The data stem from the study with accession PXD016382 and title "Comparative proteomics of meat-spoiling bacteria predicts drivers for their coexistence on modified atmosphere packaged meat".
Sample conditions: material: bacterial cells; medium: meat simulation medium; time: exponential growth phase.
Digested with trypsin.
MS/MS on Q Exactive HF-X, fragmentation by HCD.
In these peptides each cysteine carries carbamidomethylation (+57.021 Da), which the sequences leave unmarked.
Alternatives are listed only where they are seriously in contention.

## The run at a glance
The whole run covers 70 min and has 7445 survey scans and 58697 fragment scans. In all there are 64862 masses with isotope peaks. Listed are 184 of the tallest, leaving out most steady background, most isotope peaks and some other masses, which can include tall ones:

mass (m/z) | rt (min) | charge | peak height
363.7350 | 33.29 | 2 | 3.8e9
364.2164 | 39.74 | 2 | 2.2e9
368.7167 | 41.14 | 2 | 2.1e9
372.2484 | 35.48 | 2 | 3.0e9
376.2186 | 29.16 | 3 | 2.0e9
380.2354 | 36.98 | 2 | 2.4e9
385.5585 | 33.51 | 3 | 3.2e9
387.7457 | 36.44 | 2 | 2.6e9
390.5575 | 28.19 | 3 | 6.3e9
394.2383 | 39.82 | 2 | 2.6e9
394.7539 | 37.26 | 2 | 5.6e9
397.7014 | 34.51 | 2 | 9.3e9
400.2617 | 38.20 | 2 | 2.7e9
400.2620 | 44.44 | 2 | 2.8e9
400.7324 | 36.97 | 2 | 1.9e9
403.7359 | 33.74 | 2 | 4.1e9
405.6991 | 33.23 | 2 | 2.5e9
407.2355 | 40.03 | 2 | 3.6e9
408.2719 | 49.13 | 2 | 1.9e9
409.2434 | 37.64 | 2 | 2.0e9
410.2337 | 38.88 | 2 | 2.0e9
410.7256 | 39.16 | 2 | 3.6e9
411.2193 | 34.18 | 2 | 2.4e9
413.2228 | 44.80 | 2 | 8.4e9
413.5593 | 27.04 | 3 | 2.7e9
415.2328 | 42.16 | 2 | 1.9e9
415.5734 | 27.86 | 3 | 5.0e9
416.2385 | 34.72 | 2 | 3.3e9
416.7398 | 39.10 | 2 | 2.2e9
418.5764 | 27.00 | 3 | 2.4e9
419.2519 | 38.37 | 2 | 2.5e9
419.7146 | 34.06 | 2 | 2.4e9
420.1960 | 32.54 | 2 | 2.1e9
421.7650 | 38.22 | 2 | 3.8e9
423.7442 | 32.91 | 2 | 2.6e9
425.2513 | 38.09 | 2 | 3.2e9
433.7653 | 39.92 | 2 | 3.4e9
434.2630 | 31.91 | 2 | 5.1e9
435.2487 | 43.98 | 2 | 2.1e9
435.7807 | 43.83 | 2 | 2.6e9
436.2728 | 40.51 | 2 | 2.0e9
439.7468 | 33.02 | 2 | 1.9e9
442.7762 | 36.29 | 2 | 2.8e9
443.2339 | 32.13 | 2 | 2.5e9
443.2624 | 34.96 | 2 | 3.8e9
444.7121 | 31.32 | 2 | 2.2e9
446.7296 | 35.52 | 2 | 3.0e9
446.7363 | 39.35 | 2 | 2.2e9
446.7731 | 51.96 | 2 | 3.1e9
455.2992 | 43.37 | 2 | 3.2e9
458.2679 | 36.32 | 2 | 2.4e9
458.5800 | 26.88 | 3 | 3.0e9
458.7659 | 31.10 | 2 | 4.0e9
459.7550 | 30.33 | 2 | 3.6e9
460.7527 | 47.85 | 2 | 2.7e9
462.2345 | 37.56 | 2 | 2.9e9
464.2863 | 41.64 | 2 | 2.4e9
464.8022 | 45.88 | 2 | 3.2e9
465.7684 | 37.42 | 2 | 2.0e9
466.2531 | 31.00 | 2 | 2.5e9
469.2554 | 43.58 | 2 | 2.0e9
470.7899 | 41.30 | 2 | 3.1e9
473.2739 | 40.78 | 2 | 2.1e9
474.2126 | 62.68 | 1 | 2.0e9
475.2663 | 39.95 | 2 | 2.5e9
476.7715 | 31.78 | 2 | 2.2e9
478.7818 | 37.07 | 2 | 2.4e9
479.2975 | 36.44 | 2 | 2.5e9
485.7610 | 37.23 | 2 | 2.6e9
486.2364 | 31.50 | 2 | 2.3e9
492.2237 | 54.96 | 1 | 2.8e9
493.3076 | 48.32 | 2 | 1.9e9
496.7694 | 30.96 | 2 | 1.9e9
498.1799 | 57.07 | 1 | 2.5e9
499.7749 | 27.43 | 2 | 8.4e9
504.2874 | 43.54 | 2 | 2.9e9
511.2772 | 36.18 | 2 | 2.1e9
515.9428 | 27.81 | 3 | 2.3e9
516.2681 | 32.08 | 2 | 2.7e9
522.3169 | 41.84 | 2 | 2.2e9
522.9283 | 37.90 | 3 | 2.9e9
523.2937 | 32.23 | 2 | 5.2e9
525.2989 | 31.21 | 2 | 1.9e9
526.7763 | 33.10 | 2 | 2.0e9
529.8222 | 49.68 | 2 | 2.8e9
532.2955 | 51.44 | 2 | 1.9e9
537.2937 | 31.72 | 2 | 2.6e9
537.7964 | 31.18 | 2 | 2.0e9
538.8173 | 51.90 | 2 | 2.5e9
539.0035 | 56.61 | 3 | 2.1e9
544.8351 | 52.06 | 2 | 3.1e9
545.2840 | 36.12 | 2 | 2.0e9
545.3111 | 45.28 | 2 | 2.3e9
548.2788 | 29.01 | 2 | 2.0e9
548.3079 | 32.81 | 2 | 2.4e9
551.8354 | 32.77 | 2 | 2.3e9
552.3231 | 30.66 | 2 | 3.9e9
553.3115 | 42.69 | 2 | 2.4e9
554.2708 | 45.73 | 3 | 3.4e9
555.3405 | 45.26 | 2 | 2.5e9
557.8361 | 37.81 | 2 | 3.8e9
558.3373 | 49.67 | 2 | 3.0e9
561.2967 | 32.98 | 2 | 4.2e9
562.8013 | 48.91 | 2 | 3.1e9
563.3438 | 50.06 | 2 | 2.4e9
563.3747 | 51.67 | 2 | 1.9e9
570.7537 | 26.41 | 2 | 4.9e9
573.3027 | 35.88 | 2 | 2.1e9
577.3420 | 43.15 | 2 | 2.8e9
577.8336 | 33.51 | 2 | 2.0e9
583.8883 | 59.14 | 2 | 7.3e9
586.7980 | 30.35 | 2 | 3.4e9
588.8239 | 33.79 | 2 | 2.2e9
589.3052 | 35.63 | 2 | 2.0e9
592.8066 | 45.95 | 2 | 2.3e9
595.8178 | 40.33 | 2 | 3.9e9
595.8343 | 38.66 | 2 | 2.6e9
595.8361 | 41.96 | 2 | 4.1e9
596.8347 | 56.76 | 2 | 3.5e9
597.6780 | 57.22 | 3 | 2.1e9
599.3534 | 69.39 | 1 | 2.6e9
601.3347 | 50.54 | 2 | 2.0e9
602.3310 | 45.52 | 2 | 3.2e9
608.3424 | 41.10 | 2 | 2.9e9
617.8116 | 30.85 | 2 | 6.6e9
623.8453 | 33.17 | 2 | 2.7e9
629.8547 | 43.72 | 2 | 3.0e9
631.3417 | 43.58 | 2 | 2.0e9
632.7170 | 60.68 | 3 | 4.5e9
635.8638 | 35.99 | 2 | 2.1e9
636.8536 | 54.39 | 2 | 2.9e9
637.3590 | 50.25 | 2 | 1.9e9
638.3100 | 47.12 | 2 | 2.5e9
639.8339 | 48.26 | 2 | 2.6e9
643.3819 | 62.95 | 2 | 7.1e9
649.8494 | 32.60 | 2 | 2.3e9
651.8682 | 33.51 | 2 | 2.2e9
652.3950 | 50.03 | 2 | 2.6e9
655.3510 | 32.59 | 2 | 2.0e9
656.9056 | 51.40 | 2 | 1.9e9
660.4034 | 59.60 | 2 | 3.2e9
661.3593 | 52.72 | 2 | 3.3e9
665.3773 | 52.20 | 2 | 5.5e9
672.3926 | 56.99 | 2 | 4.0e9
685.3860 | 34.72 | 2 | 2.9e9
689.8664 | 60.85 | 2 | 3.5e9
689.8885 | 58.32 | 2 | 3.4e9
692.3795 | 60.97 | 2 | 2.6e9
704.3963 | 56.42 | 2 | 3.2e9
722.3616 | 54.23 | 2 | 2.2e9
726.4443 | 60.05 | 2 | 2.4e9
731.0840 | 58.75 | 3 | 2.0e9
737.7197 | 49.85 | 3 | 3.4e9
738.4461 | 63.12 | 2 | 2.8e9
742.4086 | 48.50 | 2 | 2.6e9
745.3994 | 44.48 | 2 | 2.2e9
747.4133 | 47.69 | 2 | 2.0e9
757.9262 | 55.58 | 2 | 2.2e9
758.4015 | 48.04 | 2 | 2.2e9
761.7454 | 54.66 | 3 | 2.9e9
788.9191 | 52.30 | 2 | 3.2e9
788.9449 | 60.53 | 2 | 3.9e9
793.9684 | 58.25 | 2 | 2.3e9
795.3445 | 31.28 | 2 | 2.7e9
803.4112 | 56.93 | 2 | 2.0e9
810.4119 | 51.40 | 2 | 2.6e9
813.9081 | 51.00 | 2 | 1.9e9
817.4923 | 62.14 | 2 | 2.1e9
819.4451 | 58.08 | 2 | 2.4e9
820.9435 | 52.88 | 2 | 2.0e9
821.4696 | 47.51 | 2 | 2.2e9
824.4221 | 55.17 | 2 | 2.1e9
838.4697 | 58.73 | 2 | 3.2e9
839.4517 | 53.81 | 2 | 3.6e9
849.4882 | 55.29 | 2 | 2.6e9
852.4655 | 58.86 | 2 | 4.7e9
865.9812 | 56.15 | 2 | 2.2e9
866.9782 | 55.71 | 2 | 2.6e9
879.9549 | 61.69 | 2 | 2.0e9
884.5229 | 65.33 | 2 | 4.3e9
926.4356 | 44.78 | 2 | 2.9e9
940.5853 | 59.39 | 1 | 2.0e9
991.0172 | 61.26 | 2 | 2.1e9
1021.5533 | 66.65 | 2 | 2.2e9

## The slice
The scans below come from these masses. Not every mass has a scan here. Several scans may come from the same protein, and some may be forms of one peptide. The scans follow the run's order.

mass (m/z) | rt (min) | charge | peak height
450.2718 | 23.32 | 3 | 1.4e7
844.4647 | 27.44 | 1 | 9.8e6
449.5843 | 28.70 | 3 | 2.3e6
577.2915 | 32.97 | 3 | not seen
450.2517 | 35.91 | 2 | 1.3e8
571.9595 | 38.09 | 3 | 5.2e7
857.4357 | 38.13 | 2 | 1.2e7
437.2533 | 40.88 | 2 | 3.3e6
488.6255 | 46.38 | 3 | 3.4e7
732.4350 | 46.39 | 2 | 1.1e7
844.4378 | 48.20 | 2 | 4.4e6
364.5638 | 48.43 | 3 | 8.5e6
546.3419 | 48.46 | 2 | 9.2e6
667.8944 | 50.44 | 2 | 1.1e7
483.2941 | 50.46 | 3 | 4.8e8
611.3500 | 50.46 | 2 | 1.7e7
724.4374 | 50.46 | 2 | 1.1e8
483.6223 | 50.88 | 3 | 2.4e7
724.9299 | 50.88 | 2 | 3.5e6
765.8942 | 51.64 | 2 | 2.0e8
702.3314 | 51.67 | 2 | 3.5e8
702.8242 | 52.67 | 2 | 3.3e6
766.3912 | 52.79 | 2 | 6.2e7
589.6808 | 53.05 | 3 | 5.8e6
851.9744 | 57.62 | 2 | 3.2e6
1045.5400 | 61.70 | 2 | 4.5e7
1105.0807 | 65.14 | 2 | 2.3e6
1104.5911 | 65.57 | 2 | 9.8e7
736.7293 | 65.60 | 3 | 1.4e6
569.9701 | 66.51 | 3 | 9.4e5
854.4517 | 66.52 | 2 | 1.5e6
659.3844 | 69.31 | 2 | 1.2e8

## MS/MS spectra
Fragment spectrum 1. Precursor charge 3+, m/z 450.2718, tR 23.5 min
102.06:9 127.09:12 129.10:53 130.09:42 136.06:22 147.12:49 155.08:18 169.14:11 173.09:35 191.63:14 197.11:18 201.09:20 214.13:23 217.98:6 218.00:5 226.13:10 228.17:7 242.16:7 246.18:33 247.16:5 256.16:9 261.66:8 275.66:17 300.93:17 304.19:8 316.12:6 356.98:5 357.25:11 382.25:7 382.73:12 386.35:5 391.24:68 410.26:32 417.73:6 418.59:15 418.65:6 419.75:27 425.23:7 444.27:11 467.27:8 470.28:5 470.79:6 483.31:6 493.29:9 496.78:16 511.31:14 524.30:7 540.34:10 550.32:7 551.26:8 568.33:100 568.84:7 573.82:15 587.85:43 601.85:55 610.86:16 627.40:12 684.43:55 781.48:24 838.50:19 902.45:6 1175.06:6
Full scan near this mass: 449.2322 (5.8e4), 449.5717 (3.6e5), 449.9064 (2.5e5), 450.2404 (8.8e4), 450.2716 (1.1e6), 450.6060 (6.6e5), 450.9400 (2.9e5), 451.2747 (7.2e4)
Peak assignments: 147.12: y1, 357.25: y3, 627.40: y5, 684.43: y6, 781.48: y7, 391.24: y7++, 838.50: y8, 419.75: y8++, 470.28: y9++, 214.13: b2, 410.26: b4, 511.31: b5, 256.16: b5++, 568.33: b6, 496.78: b10++, 601.85: b12++, 129.10: y1-H2O, 130.09: y1-NH3, 382.73: y7-NH3++, 197.11: b2-NH3, 493.29: b5-H2O, 247.16: b5-H2O++, 550.32: b6-H2O, 275.66: b6-H2O++, 540.34: a6, 444.27: parent-H2O+++, 127.09: internal GP-CO, 155.08: internal GP, 425.23: internal PGNR
Peptide call: GRPVTGPGNRPLK [0.99]
Protein: DNA-directed RNA polymerase subunit beta' (rpoC, P77839)

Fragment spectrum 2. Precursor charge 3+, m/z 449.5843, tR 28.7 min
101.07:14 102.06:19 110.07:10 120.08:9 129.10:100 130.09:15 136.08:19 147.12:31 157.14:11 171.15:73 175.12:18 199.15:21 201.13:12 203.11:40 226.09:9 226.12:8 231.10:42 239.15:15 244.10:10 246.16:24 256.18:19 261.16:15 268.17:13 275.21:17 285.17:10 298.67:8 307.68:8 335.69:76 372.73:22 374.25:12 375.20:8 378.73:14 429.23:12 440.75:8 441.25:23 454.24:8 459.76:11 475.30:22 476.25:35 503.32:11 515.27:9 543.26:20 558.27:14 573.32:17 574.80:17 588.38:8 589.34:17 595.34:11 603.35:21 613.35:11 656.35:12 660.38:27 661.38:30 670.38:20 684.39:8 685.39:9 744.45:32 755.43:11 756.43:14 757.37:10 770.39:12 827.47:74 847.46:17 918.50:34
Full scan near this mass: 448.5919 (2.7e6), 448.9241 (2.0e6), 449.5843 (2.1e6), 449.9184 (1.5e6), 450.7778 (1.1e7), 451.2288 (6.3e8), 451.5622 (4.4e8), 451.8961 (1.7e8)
Peak assignments: 147.12: y1, 275.21: y2, 503.32: y4, 847.46: y8, 918.50: y9, 459.76: y9++, 574.80: y11++, 199.15: b2, 129.10: y1-H2O, 130.09: y1-NH3, 515.27: y10-H2O++, 171.15: a2, 102.06: immonium E
Peptide call: VVTEAGDTALDKK [0.99]
Protein: DNA-directed RNA polymerase subunit beta' (rpoC, P77839)

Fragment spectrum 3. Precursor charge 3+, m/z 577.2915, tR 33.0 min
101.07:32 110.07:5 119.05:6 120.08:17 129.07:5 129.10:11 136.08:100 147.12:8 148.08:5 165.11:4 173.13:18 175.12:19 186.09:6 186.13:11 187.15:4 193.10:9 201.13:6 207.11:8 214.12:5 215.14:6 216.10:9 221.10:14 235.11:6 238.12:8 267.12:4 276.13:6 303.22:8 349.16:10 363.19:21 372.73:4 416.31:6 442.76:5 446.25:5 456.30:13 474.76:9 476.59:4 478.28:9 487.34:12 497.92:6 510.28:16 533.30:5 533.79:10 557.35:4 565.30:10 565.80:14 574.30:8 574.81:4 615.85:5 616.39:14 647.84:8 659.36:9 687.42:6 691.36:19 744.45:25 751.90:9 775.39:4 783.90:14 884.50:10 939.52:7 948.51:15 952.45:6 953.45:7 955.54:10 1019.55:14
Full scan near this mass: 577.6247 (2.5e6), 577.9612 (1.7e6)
Peak assignments: 175.12: y1, 303.22: y2, 416.31: y3, 487.34: y4, 616.39: y5, 687.42: y6, 744.45: y7, 372.73: y7++, 446.25: y8++, 948.51: y9, 474.76: y9++, 1019.55: y10, 510.28: y10++, 574.30: y11++, 647.84: y12++, 691.36: y13++, 783.90: y15++, 221.10: b2, 349.16: b3, 884.50: y9-CH4SO, 442.76: y9-CH4SO++, 955.54: y10-CH4SO, 478.28: y10-CH4SO++, 565.30: y11-H2O++, 565.80: y11-NH3++, 659.36: y13-CH4SO++, 751.90: y15-CH4SO++, 193.10: a2, 129.07: internal AG, 186.09: internal GQ, 207.11: internal SF-CO, 216.10: internal QS, 235.11: internal SF, 101.07: immonium Q, 120.08: immonium F, 136.08: immonium Y
Peptide call: YGQSFQAGM(ox)GAEAIKR [0.99]
Protein: DNA-directed RNA polymerase subunit beta' (rpoC, P77839)

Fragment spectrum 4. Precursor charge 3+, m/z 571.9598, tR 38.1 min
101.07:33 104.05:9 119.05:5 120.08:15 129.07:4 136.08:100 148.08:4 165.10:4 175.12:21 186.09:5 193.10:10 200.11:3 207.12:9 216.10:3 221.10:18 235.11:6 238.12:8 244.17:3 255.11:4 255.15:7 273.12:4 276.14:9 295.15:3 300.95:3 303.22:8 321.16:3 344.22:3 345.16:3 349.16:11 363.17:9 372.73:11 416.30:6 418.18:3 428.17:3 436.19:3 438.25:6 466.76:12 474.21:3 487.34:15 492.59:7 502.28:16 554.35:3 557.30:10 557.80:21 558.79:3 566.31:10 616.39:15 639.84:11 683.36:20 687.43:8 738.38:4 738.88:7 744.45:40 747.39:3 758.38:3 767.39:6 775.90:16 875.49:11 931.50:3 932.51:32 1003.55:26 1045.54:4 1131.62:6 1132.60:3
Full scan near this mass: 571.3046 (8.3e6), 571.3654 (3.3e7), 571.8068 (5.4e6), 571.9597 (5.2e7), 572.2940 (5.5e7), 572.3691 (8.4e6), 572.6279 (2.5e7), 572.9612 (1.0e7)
Against scan 3, the neutral mass is about 16.00 Da lighter. Recurring here: that scan's y1, y2, y3, y4, y5, y6, y7 and y7++. Moved by the same mass, divided by the ion's charge: that scan's y8++ to 438.25, y9 to 932.51, y9++ to 466.76, y10 to 1003.55, y10++ to 502.28.
Peak assignments: 175.12: y1, 303.22: y2, 416.30: y3, 487.34: y4, 244.17: y4++, 616.39: y5, 687.43: y6, 344.22: y6++, 744.45: y7, 372.73: y7++, 875.49: y8, 438.25: y8++, 932.51: y9, 466.76: y9++, 1003.55: y10, 502.28: y10++, 1131.62: y11, 566.31: y11++, 639.84: y12++, 683.36: y13++, 747.39: y14++, 775.90: y15++, 221.10: b2, 349.16: b3, 436.19: b4, 557.30: y11-H2O++, 557.80: y11-NH3++, 738.38: y14-H2O++, 738.88: y14-NH3++, 767.39: y15-NH3++, 418.18: b4-H2O, 193.10: a2, 321.16: a3, 129.07: internal AG, 186.09: internal GQ, 200.11: internal QA, 207.12: internal SF-CO, 216.10: internal QS, 235.11: internal SF, 255.11: internal GQS-H2O, 273.12: internal GQS, 276.14: internal FQ, 345.16: internal QSF-H2O, 363.17: internal QSF, 101.07: immonium Q, 104.05: immonium M, 120.08: immonium F, 136.08: immonium Y
Peptide call: YGQSFQAGMGAEAIKR [0.99]
Protein: DNA-directed RNA polymerase subunit beta' (rpoC, P77839)

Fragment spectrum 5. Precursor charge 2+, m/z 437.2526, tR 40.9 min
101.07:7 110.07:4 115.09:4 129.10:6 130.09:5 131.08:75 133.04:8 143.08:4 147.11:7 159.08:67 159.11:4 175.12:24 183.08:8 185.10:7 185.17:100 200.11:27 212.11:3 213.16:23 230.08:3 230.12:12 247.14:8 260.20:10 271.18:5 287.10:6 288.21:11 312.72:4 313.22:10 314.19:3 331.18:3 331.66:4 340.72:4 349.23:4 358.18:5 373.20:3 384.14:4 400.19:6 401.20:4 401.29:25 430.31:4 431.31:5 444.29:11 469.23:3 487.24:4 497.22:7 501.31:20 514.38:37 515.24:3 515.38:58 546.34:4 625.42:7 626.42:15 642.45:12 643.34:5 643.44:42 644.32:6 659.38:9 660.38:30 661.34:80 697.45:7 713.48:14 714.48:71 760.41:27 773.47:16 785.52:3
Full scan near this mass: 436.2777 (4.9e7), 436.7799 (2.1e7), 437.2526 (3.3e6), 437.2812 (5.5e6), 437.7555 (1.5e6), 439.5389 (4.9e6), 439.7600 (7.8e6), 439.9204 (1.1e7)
Peak assignments: 147.11: y1, 260.20: y2, 444.29: y4, 501.31: y5, 661.34: y6, 331.18: y6++, 760.41: y7, 213.16: b2, 373.20: b3, 129.10: y1-H2O, 130.09: y1-NH3, 644.32: y6-NH3, 185.17: a2, 133.04: immonium C(cam)
Peptide call: IVCGPSLK [0.99]
Protein: DNA-directed RNA polymerase subunit beta' (rpoC, P77839)

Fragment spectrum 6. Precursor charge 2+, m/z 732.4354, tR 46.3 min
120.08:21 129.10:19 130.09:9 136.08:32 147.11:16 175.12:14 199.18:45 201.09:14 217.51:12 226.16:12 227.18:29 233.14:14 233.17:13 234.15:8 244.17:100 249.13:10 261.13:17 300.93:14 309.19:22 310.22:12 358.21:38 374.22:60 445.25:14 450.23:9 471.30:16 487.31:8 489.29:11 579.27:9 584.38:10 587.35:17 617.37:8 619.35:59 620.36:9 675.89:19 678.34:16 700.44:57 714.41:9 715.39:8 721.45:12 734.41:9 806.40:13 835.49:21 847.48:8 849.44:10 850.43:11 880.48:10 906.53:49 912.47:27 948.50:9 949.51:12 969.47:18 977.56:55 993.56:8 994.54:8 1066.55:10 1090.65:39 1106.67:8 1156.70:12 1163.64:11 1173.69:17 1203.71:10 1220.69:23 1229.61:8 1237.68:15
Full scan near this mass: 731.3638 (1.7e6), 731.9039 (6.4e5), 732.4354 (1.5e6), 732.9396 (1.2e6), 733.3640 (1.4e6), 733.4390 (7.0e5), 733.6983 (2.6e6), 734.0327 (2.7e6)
Peak assignments: 147.11: y1, 244.17: y2, 358.21: y3, 471.30: y4, 584.38: y5, 721.45: y6, 835.49: y7, 906.53: y8, 977.56: y9, 489.29: y9++, 1090.65: y10, 1237.68: y11, 619.35: y11++, 675.89: y12++, 227.18: b2, 374.22: b3, 487.31: b4, 880.48: b8, 993.56: b9, 1106.67: b10, 1220.69: b11, 129.10: y1-H2O, 130.09: y1-NH3, 226.16: y2-H2O, 445.25: y8-NH3++, 1173.69: y11-CH4SO, 587.35: y11-CH4SO++, 310.22: b3-CH4SO, 1156.70: b11-CH4SO, 199.18: a2, 700.44: parent-CH4SO++, 233.14: internal LM(ox)-CO, 261.13: internal LM(ox)
Peptide call: ILM(ox)LAANHILNPK [0.99]
Protein: DNA-directed RNA polymerase subunit beta' (rpoC, P77839)
Probable co-eluting peptide: MELRPDLGPGYYQVESESK/3 at m/z 733.36, with 234.15: y2, 450.23: y4, 579.27: y5, 678.34: y6, 806.40: y7, 912.47: b8, 969.47: y8, 1066.55: b10, 1229.61: b11

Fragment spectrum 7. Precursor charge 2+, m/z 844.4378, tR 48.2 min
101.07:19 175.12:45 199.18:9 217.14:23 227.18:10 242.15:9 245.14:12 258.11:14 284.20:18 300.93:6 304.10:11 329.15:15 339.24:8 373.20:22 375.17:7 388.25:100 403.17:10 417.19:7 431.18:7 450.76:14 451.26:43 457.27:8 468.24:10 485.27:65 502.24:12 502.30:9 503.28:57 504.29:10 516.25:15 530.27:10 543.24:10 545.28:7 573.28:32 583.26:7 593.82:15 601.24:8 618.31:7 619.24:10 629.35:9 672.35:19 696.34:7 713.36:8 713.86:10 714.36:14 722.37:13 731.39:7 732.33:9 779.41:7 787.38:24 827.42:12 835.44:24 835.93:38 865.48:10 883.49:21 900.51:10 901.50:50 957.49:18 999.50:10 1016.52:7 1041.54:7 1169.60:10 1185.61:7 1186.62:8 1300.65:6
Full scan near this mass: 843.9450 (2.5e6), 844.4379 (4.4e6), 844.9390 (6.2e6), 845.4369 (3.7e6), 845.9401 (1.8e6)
Peak assignments: 175.12: y1, 388.25: y3, 503.28: y4, 618.31: y5, 731.39: y6, 901.50: y8, 451.26: y8++, 1016.52: y9, 593.82: y11++, 722.37: y13++, 245.14: b2, 373.20: b3, 502.24: b4, 573.28: b5, 672.35: b6, 787.38: b7, 957.49: b9, 1185.61: b11, 485.27: y4-H2O, 714.36: y6-NH3, 883.49: y8-H2O, 999.50: y9-NH3, 1169.60: y11-NH3, 713.36: y13-H2O++, 713.86: y13-NH3++, 217.14: a2, 545.28: a5, 835.44: parent-H2O++, 835.93: parent-NH3++, 199.18: internal LI-CO, 227.18: internal LI, 242.15: internal LQ, 258.11: internal QE, 284.20: internal GLI, 329.15: internal QEA, 101.07: immonium Q, 1186.62: b11 isotope
Peptide call: MLQEAVDGLIDN(deam)GRR [0.99]
Protein: DNA-directed RNA polymerase subunit beta' (rpoC, P77839)

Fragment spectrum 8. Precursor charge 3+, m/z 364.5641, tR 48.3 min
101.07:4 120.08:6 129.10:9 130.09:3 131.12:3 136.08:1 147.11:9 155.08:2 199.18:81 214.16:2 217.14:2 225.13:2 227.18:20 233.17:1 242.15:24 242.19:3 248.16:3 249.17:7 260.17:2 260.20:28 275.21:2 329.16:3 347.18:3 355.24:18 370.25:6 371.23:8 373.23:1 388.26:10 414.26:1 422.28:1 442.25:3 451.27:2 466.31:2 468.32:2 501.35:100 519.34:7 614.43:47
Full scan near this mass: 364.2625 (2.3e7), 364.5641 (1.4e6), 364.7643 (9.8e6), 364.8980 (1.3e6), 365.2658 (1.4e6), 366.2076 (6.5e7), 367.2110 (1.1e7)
Peak assignments: 147.11: y1, 275.21: y2, 422.28: y3, 519.34: y4, 260.17: y4++, 347.18: b3, 129.10: y1-H2O, 130.09: y1-NH3, 329.16: b3-H2O, 442.25: b4-H2O, 101.07: a1, 120.08: immonium F
Peptide call: QAFLLPFKK [0.90]
Protein: DNA-directed RNA polymerase subunit beta' (rpoC, P77839)

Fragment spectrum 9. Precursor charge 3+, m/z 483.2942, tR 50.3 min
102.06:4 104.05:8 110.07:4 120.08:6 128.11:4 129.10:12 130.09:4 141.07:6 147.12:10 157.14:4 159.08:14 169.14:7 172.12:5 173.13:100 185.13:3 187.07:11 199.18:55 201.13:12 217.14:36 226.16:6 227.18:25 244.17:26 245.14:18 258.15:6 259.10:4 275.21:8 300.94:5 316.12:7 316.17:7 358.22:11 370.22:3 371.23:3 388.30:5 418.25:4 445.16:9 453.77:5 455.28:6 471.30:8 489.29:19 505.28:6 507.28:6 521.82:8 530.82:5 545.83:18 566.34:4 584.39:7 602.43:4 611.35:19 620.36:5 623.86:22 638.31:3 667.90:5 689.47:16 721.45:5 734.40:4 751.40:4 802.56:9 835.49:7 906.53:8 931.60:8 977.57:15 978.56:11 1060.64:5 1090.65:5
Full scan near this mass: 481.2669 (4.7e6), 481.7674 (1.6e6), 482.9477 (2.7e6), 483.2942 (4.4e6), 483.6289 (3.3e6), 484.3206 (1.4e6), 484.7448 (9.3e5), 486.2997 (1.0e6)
Compared with scan 6, the neutral mass is about 16.00 Da lighter. Recurring here: scan 6's b2, y1, y2, y5, y6, y7 and y8. Moved by the same mass, divided by the ion's charge: scan 6's b9 to 977.57, b10 to 1090.65, y11++ to 611.35, y12++ to 667.90.
Peak assignments: 147.12: y1, 244.17: y2, 584.39: y5, 721.45: y6, 835.49: y7, 418.25: y7++, 906.53: y8, 453.77: y8++, 611.35: y11++, 667.90: y12++, 227.18: b2, 977.57: b9, 489.29: b9++, 1090.65: b10, 545.83: b10++, 129.10: y1-H2O, 130.09: y1-NH3, 226.16: y2-H2O, 199.18: a2, 316.17: internal MLA, 104.05: immonium M, 110.07: immonium H
Peptide call: ILMLAANHILNPK [0.99]
Protein: DNA-directed RNA polymerase subunit beta' (rpoC, P77839)

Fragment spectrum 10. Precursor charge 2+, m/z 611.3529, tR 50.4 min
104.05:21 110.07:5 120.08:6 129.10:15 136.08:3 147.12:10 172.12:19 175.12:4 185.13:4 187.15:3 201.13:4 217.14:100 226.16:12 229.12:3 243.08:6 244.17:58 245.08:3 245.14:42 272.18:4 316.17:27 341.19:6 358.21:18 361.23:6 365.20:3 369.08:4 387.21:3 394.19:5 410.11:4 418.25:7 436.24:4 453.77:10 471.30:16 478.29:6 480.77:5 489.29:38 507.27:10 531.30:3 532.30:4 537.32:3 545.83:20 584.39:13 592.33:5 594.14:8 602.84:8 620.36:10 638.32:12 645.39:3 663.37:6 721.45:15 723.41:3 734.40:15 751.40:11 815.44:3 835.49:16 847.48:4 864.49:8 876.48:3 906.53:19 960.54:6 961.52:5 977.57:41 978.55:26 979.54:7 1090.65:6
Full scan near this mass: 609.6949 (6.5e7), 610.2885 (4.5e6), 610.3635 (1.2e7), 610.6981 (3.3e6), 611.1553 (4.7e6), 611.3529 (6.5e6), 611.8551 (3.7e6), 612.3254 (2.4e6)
Against scan 9, the neutral mass is about 226.17 Da lighter. The two peak together, so the shorter may have broken off the longer in the ion source. Shared peaks include scan 9's y1, y2, y5, y6, y7, y7++, y8 and y8++. Shifted by that mass: scan 9's b9 to 751.40 (b7 here), b10 to 864.49 (b8 here).
Peak assignments: 147.12: y1, 244.17: y2, 358.21: y3, 471.30: y4, 584.39: y5, 721.45: y6, 361.23: y6++, 835.49: y7, 418.25: y7++, 906.53: y8, 453.77: y8++, 977.57: y9, 489.29: y9++, 1090.65: y10, 545.83: y10++, 245.14: b2, 316.17: b3, 387.21: b4, 638.32: b6, 751.40: b7, 864.49: b8, 129.10: y1-H2O, 226.16: y2-H2O, 341.19: y3-NH3, 960.54: y9-NH3, 480.77: y9-NH3++, 537.32: y10-NH3++, 217.14: a2, 602.84: parent-NH3++, 185.13: internal LA, 365.20: internal NHI, 394.19: internal AANH, 436.24: internal ANHI, 478.29: internal NHIL, 104.05: immonium M, 110.07: immonium H
Peptide call: MLAANHILNPK [0.99]
Protein: DNA-directed RNA polymerase subunit beta' (rpoC, P77839)

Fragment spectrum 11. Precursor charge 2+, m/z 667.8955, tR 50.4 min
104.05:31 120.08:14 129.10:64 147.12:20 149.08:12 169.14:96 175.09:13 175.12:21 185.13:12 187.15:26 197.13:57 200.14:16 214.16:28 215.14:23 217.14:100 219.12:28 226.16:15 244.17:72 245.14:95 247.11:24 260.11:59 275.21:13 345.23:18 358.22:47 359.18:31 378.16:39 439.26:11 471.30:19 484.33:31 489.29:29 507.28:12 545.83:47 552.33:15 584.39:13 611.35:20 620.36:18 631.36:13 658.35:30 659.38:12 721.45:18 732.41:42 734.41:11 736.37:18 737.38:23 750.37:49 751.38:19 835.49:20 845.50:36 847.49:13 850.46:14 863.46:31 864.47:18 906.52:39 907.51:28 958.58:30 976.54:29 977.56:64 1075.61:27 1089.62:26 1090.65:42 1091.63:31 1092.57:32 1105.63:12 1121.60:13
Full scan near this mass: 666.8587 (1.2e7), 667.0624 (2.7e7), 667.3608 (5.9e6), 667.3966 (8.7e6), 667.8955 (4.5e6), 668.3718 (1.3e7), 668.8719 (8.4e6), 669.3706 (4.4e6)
Against scan 9, this peptide measures about 113.08 Da lighter. The two peak together, so the shorter may have broken off the longer in the ion source. Recurring here: scan 9's y1, y2, y5, y6, y7, y8 and y11++. Moved by the same mass, divided by the ion's charge: that scan's b10 to 977.56 (b9 here), b10++ to 489.29 (b9++ here).
Peak assignments: 147.12: y1, 244.17: y2, 471.30: y4, 584.39: y5, 721.45: y6, 835.49: y7, 906.52: y8, 1090.65: y10, 545.83: y10++, 611.35: y11++, 245.14: b2, 358.22: b3, 977.56: b9, 489.29: b9++, 1091.63: b10, 129.10: y1-H2O, 226.16: y2-H2O, 217.14: a2, 659.38: parent-NH3++, 104.05: immonium M
Peptide call: LMLAANHILNPK [0.99]
Protein: DNA-directed RNA polymerase subunit beta' (rpoC, P77839)

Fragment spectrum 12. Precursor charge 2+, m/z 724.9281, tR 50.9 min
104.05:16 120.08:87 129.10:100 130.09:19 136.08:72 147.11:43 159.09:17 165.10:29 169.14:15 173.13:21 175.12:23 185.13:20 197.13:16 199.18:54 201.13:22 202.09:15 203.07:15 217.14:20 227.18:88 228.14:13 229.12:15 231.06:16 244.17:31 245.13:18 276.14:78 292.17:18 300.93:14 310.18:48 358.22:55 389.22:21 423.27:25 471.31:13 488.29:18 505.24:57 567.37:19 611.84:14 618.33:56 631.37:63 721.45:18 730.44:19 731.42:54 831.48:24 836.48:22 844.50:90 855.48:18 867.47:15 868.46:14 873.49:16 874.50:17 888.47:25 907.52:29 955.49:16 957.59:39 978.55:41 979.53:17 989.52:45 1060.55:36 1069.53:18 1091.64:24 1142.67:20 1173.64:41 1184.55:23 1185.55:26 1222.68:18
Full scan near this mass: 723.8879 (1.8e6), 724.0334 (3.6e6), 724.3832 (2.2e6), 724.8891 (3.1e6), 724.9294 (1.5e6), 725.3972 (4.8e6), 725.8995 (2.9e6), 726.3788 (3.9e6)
Relative to scan 9, the neutral mass is about 0.98 Da heavier. The peaks in common include scan 9's b2, y1, y2 and y6. Moved by the same mass, divided by the ion's charge: that scan's b9 to 978.55, b10 to 1091.64, y7 to 836.48, y8 to 907.52, y11++ to 611.84.
Peak assignments: 147.11: y1, 244.17: y2, 721.45: y6, 836.48: y7, 907.52: y8, 1222.68: y11, 611.84: y11++, 227.18: b2, 358.22: b3, 471.31: b4, 978.55: b9, 1091.64: b10, 129.10: y1-H2O, 130.09: y1-NH3, 199.18: a2, 104.05: immonium M
Peptide call: ILMLAAN(deam)HILNPK [0.98]
Protein: DNA-directed RNA polymerase subunit beta' (rpoC, P77839)

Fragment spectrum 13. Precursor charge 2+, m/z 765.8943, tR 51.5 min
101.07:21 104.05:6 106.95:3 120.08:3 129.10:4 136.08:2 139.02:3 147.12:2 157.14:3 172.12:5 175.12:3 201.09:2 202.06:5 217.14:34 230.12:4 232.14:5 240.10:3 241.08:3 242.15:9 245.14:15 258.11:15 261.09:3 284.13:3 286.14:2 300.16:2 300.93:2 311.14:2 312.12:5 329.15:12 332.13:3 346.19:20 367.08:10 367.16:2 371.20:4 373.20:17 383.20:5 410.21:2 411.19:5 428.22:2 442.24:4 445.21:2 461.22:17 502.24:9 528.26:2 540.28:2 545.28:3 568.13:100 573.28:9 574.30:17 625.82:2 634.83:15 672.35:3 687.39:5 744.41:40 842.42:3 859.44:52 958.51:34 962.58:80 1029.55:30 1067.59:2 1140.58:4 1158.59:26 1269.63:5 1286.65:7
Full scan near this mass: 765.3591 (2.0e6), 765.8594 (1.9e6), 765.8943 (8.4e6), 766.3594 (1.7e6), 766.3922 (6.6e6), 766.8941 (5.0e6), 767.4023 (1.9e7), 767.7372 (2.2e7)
Relative to scan 7, this peptide measures about 157.09 Da lighter. The peaks in common include scan 7's b2, b3, b4, b5, b6 and y1. Moved by the same mass: scan 7's y4 to 346.19 (y3 here), y5 to 461.22 (y4 here), y6 to 574.30 (y5 here), y8 to 744.41 (y7 here), y9 to 859.44 (y8 here).
Peak assignments: 175.12: y1, 232.14: y2, 346.19: y3, 461.22: y4, 574.30: y5, 687.39: y6, 744.41: y7, 859.44: y8, 958.51: y9, 1029.55: y10, 1158.59: y11, 1286.65: y12, 245.14: b2, 373.20: b3, 502.24: b4, 573.28: b5, 672.35: b6, 842.42: y8-NH3, 1140.58: y11-H2O, 1269.63: y12-NH3, 634.83: y12-H2O++, 217.14: a2, 545.28: a5, 201.09: internal EA, 230.12: internal QE-CO, 240.10: internal QE-H2O, 242.15: internal LQ, 258.11: internal QE, 286.14: internal AVD, 300.16: internal EAV, 311.14: internal QEA-H2O, 329.15: internal QEA, 371.20: internal LQE, 428.22: internal QEAV, 442.24: internal LQEA, 101.07: immonium Q, 104.05: immonium M
Peptide call: MLQEAVDGLIDNGR [0.99]
Protein: DNA-directed RNA polymerase subunit beta' (rpoC, P77839)

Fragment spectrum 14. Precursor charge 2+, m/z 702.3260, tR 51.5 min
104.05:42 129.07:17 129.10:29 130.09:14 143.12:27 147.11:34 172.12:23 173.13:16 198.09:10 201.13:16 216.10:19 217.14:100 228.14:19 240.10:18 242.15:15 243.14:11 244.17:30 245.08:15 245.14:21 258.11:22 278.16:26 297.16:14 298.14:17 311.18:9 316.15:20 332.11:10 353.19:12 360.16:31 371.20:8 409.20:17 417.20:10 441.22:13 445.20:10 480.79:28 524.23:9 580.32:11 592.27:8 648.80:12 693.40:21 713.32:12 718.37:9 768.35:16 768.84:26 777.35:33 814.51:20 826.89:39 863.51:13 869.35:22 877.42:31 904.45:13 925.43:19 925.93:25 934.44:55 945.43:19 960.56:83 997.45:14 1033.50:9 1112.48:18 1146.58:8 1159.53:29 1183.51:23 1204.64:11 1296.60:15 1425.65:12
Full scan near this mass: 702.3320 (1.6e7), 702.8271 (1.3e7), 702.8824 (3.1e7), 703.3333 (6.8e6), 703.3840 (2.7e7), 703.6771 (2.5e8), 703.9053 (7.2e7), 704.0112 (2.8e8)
Peak assignments: 147.11: y1, 278.16: y2, 441.22: y3, 945.43: y7, 1159.53: y9, 245.14: b2, 360.16: b3, 129.10: y1-H2O, 130.09: y1-NH3, 217.14: a2, 104.05: immonium M
Peptide call: MLDVNNFEYMK [0.90]
Protein: DNA-directed RNA polymerase subunit beta' (rpoC, P77839)
Probable co-eluting peptide: LSDEPGIIEIYR/2 at m/z 702.88, with 201.13: b2, 316.15: b3, 445.20: b4, 580.32: y4, 693.40: y5, 863.51: y7, 960.56: y8, 1204.64: y10

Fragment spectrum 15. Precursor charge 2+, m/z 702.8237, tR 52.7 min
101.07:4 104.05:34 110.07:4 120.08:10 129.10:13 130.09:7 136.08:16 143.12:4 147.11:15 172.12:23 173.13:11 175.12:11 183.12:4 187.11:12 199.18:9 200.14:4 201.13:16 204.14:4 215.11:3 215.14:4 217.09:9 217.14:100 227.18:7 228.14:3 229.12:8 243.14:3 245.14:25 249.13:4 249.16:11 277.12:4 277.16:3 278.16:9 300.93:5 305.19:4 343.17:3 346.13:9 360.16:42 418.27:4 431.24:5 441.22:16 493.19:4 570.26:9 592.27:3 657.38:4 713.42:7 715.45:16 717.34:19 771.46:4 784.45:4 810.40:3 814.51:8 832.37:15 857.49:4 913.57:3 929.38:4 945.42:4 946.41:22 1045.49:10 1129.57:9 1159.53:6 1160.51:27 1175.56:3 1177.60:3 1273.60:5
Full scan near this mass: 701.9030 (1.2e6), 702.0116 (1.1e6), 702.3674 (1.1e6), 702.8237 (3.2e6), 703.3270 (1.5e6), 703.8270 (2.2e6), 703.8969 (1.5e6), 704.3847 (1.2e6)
Relative to scan 14, the neutral mass is about 1.00 Da heavier. Recurring here: scan 14's b2, b3, y1, y2 and y3. Shifted by that mass: that scan's y7 to 946.41, y9 to 1160.51.
Peak assignments: 147.11: y1, 278.16: y2, 441.22: y3, 570.26: y4, 717.34: y5, 832.37: y6, 946.41: y7, 1045.49: y8, 1160.51: y9, 1273.60: y10, 245.14: b2, 360.16: b3, 129.10: y1-H2O, 130.09: y1-NH3, 929.38: y7-NH3, 217.14: a2, 187.11: internal DV-CO, 201.13: internal LD-CO, 215.11: internal DV, 229.12: internal LD, 249.13: internal FE-CO, 277.12: internal FE, 104.05: immonium M, 120.08: immonium F, 136.08: immonium Y
Peptide call: MLDVNN(deam)FEYMK [0.98]
Protein: DNA-directed RNA polymerase subunit beta' (rpoC, P77839)

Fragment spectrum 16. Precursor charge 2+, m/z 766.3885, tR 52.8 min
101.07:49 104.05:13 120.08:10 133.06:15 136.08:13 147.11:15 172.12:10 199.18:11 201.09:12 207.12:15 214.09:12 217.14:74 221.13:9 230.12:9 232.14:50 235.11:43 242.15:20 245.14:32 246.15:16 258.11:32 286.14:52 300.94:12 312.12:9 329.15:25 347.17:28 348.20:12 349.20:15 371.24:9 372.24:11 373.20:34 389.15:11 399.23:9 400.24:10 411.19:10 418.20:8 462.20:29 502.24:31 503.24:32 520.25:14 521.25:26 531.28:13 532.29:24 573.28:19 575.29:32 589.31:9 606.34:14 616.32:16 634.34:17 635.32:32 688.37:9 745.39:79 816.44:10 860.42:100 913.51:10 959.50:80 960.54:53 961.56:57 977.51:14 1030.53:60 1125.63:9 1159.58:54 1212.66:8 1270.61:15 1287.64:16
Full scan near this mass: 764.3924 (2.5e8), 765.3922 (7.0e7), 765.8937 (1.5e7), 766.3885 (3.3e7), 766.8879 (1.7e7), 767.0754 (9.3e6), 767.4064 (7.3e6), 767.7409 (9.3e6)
Against scan 13, the neutral mass is about 0.99 Da heavier. Shared peaks include that scan's b2, b3, b4, b5 and y2. Shifted by that mass: scan 13's y3 to 347.17, y4 to 462.20, y5 to 575.29, y6 to 688.37, y7 to 745.39.
Peak assignments: 232.14: y2, 347.17: y3, 462.20: y4, 575.29: y5, 688.37: y6, 745.39: y7, 860.42: y8, 959.50: y9, 1030.53: y10, 1159.58: y11, 1287.64: y12, 245.14: b2, 373.20: b3, 502.24: b4, 573.28: b5, 1270.61: y12-NH3, 635.32: y12-H2O++, 217.14: a2, 201.09: internal EA, 230.12: internal QE-CO, 242.15: internal LQ, 258.11: internal QE, 286.14: internal AVD, 329.15: internal QEA, 101.07: immonium Q, 104.05: immonium M
Peptide call: MLQEAVDGLIDN(deam)GR [0.99]
Protein: DNA-directed RNA polymerase subunit beta' (rpoC, P77839)

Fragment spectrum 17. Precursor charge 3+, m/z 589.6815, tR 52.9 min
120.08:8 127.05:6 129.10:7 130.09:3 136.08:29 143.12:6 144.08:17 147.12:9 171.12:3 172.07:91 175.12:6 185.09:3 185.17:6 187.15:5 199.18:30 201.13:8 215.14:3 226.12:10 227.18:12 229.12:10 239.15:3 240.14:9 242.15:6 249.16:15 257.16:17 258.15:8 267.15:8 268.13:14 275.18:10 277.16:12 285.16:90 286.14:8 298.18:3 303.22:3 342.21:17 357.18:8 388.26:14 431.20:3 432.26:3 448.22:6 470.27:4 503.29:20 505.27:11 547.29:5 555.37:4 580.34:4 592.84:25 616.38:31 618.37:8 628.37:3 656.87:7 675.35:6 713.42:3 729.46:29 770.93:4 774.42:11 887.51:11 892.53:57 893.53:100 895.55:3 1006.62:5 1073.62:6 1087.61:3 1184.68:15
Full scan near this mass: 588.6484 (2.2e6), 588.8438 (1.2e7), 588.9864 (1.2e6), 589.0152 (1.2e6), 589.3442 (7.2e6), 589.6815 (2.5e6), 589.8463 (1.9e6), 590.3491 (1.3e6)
Peak assignments: 175.12: y1, 303.22: y2, 432.26: y3, 547.29: y4, 675.35: y5, 774.42: y6, 887.51: y7, 1087.61: y9, 1184.68: y10, 592.84: y10++, 628.37: y11++, 656.87: y12++, 713.42: y13++, 770.93: y14++, 227.18: b2, 342.21: b3, 199.18: a2
Peptide call: LLDLGAPSIIVQN(deam)EKR [0.98]
Protein: DNA-directed RNA polymerase subunit beta' (rpoC, P77839)

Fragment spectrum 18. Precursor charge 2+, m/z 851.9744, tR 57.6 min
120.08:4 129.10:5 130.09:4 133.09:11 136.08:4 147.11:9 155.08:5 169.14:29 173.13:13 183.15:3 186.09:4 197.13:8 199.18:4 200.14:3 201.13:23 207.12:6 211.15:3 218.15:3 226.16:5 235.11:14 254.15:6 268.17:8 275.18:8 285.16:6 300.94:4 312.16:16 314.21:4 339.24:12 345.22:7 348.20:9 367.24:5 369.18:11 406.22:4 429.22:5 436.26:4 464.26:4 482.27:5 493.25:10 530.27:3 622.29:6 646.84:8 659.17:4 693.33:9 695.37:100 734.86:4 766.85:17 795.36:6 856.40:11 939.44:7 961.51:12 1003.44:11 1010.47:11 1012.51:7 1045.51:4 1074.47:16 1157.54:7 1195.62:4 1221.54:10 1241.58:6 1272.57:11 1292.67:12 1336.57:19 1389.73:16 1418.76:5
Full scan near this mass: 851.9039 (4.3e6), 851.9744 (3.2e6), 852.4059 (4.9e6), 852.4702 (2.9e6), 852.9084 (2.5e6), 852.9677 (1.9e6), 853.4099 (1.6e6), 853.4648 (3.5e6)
Peak assignments: 147.11: y1, 345.22: y3, 961.51: y8, 1195.62: y10, 1292.67: y11, 646.84: y11++, 1389.73: y12, 695.37: y12++, 201.13: b2, 314.21: b3, 129.10: y1-H2O, 130.09: y1-NH3, 173.13: a2, 429.22: internal PPSF, 120.08: immonium F, 136.08: immonium Y
Peptide call: SILPPSFPYLNEPTK [0.99]
Protein: DNA-directed RNA polymerase subunit beta' (rpoC, P77839)

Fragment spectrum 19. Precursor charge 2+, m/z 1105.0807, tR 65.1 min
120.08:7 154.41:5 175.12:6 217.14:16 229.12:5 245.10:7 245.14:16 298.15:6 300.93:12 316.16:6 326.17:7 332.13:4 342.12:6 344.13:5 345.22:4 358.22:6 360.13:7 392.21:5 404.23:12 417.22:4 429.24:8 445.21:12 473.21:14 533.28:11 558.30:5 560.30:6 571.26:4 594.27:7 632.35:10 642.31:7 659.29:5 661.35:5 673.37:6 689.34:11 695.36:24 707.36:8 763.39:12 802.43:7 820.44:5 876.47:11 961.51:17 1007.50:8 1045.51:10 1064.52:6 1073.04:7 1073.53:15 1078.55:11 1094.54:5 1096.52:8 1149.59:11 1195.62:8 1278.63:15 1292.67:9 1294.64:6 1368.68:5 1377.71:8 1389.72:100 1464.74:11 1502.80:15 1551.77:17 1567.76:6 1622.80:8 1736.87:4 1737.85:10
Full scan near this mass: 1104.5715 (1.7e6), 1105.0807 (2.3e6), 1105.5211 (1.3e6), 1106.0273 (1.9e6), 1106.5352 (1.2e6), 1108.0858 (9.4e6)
Compared with scan 18, the neutral mass is about 506.21 Da heavier. Recurring here: that scan's y3, y8, y10, y11, y12 and y12++. Moved by the same mass: that scan's b3 to 820.44 (b7 here).
Peak assignments: 345.22: y3, 961.51: y8, 1195.62: y10, 1292.67: y11, 1389.72: y12, 695.36: y12++, 1502.80: y13, 245.14: b2, 392.21: b3, 594.27: b5, 707.36: b6, 820.44: b7, 689.34: b6-H2O, 802.43: b7-H2O, 217.14: a2, 298.15: internal N(deam)SI-H2O, 316.16: internal N(deam)SI, 120.08: immonium F
Peptide call: MIFN(deam)SILPPSFPYLNEPTK [0.90]
Protein: DNA-directed RNA polymerase subunit beta' (rpoC, P77839)

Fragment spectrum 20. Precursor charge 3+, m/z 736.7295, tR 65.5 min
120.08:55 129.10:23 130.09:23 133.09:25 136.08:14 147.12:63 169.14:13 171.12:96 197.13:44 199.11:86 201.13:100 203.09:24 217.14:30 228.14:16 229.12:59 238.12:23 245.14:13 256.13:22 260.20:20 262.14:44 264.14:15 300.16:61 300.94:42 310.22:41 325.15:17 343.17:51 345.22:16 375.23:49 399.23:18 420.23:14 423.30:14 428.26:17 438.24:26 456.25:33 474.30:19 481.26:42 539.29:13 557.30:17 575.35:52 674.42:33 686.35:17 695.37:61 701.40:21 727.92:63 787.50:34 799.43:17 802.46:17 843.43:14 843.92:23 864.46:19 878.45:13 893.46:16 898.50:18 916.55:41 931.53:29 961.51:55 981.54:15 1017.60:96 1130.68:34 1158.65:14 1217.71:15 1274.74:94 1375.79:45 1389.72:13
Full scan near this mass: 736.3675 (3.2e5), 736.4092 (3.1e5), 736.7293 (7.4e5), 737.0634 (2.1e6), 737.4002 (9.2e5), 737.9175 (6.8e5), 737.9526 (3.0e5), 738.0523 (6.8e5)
Compared with scan 19, the neutral mass is about 0.98 Da lighter. The peaks in common include scan 19's b2, y3, y8, y12 and y12++.
Peak assignments: 147.12: y1, 345.22: y3, 701.40: y6, 864.46: y7, 961.51: y8, 481.26: y8++, 1389.72: y12, 695.37: y12++, 245.14: b2, 129.10: y1-H2O, 130.09: y1-NH3, 456.25: y4-H2O, 229.12: y4-NH3++, 898.50: b8-H2O, 217.14: a2, 428.26: internal NSIL, 120.08: immonium F, 136.08: immonium Y
Peptide call: MIFNSILPPSFPYLNEPTK [0.90]
Protein: DNA-directed RNA polymerase subunit beta' (rpoC, P77839)

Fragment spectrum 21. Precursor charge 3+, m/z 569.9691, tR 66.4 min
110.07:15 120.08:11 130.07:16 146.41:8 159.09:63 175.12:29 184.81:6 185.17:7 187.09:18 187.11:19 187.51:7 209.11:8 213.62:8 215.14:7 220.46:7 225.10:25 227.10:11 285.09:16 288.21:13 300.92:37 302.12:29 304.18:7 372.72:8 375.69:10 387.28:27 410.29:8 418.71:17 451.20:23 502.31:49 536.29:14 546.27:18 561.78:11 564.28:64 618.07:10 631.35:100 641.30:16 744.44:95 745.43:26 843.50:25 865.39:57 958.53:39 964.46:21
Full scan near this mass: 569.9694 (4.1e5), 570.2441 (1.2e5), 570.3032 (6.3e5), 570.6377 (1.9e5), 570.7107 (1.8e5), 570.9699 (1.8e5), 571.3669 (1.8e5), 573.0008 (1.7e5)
Peak assignments: 175.12: y1, 288.21: y2, 387.28: y3, 502.31: y4, 631.35: y5, 744.44: y6, 372.72: y6++, 843.50: y7, 958.53: y8, 225.10: b2, 451.20: b4, 564.28: b5, 375.69: b6++, 865.39: b7, 964.46: b8, 546.27: b5-H2O, 536.29: a5, 227.10: internal PE, 302.12: internal WD, 641.30: internal PEIWD, 110.07: immonium H, 159.09: immonium W
Peptide call: HSPEIWDVLEDVIR [0.99]
Protein: DNA-directed RNA polymerase subunit beta' (rpoC, P77839)

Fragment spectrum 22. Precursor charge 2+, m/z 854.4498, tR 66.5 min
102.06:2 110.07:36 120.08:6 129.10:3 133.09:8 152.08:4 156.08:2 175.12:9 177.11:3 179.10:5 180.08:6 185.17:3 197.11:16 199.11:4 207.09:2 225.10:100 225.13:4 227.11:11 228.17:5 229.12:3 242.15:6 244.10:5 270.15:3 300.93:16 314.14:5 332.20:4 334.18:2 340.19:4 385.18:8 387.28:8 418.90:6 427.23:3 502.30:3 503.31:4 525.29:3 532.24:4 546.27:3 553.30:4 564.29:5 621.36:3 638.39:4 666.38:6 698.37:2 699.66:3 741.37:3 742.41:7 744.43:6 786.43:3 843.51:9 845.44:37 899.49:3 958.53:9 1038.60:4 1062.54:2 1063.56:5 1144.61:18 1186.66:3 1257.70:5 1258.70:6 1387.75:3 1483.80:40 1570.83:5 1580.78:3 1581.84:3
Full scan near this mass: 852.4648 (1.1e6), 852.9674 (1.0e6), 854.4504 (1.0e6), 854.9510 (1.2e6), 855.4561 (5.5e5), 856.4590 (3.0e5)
The same neutral mass as scan 21, in a different charge state and at about the same time. Shared peaks include scan 21's b2, b5, y1, y3, y4, y6, y7 and y8.
Peak assignments: 175.12: y1, 387.28: y3, 502.30: y4, 744.43: y6, 843.51: y7, 958.53: y8, 1144.61: y9, 1257.70: y10, 1483.80: y12, 742.41: y12++, 1570.83: y13, 225.10: b2, 564.29: b5, 207.09: b2-H2O, 546.27: b5-H2O, 197.11: a2, 845.44: parent-H2O++, 199.11: internal PE-CO, 227.11: internal PE, 314.14: internal SPE, 340.19: internal PEI, 427.23: internal SPEI, 102.06: immonium E, 110.07: immonium H, 1258.70: y10 isotope
Peptide call: HSPEIWDVLEDVIR [0.99]
Protein: DNA-directed RNA polymerase subunit beta' (rpoC, P77839)

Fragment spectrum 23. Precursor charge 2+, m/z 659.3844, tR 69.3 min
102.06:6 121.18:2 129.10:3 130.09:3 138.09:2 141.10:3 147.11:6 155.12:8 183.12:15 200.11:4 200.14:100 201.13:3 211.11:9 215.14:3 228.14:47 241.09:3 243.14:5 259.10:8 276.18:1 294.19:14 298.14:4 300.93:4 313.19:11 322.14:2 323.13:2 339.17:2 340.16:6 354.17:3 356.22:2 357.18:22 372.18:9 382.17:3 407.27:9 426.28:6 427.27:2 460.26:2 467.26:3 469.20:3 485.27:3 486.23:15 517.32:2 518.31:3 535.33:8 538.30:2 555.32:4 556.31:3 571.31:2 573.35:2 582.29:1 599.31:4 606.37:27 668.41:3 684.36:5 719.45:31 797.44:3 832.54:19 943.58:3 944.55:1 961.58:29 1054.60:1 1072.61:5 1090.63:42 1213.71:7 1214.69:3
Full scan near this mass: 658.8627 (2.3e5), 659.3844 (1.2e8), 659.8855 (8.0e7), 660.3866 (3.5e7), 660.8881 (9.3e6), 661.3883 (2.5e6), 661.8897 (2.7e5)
Peak assignments: 147.11: y1, 294.19: y2, 407.27: y3, 535.33: y4, 606.37: y5, 719.45: y6, 832.54: y7, 961.58: y8, 1090.63: y9, 228.14: b2, 357.18: b3, 486.23: b4, 599.31: b5, 129.10: y1-H2O, 130.09: y1-NH3, 517.32: y4-H2O, 518.31: y4-NH3, 943.58: y8-H2O, 944.55: y8-NH3, 1072.61: y9-H2O, 211.11: b2-NH3, 339.17: b3-H2O, 340.16: b3-NH3, 469.20: b4-NH3, 582.29: b5-NH3, 200.14: a2, 200.11: internal AQ, 215.14: internal LE-CO, 241.09: internal EE-H2O, 243.14: internal LE, 259.10: internal EE, 313.19: internal IAQ, 354.17: internal LEE-H2O, 356.22: internal EII, 372.18: internal LEE, 426.28: internal IIAQ, 460.26: internal AQIF, 485.27: internal LEEI, 102.06: immonium E
Peptide call: NLEEIIAQIFK [0.99]
Protein: DNA-directed RNA polymerase subunit beta' (rpoC, P77839)

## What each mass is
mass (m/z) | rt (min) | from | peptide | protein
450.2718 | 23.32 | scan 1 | GRPVTGPGNRPLK | rpoC
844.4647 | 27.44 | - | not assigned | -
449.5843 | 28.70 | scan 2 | VVTEAGDTALDKK | rpoC
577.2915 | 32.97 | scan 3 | YGQSFQAGM(ox)GAEAIKR | rpoC
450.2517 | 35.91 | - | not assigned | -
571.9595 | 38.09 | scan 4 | YGQSFQAGMGAEAIKR | rpoC
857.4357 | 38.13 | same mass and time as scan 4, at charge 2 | YGQSFQAGMGAEAIKR | rpoC
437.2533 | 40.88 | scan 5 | IVCGPSLK | rpoC
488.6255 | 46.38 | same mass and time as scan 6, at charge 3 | ILM(ox)LAANHILNPK | rpoC
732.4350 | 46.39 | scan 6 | ILM(ox)LAANHILNPK | rpoC
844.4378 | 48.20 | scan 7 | MLQEAVDGLIDN(deam)GRR | rpoC
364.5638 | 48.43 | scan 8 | QAFLLPFKK | rpoC
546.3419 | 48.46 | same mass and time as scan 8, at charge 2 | QAFLLPFKK | rpoC
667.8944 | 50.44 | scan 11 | LMLAANHILNPK | rpoC
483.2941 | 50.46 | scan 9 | ILMLAANHILNPK | rpoC
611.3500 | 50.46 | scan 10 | MLAANHILNPK | rpoC
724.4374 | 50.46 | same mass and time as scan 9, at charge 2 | ILMLAANHILNPK | rpoC
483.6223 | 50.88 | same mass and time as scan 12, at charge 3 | ILMLAAN(deam)HILNPK | rpoC
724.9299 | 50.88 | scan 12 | ILMLAAN(deam)HILNPK | rpoC
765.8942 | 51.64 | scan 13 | MLQEAVDGLIDNGR | rpoC
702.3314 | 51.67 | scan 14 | MLDVNNFEYMK | rpoC
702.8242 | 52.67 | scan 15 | MLDVNN(deam)FEYMK | rpoC
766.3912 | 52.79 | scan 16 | MLQEAVDGLIDN(deam)GR | rpoC
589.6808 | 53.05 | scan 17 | LLDLGAPSIIVQN(deam)EKR | rpoC
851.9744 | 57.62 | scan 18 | SILPPSFPYLNEPTK | rpoC
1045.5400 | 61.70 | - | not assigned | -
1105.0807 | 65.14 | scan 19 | MIFN(deam)SILPPSFPYLNEPTK | rpoC
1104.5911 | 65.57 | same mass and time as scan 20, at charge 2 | MIFNSILPPSFPYLNEPTK | rpoC
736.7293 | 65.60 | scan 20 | MIFNSILPPSFPYLNEPTK | rpoC
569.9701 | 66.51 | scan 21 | HSPEIWDVLEDVIR | rpoC
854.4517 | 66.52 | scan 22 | HSPEIWDVLEDVIR | rpoC
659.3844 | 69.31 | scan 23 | NLEEIIAQIFK | rpoC

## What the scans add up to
- Scans 1, 2, 3, 4, 5, 6, 7, 8, 9, 10, 11, 12, 13, 14, 15, 16, 17, 18, 19, 20, 21, 22 and 23: 16 peptides of DNA-directed RNA polymerase subunit beta' (rpoC, P77839). These scans cover residues 1-11, 135-147, 162-177, 271-314, 344-351, 393-406, 471-483, 565-583, 609-617 and 619-629 of its 1053 residues.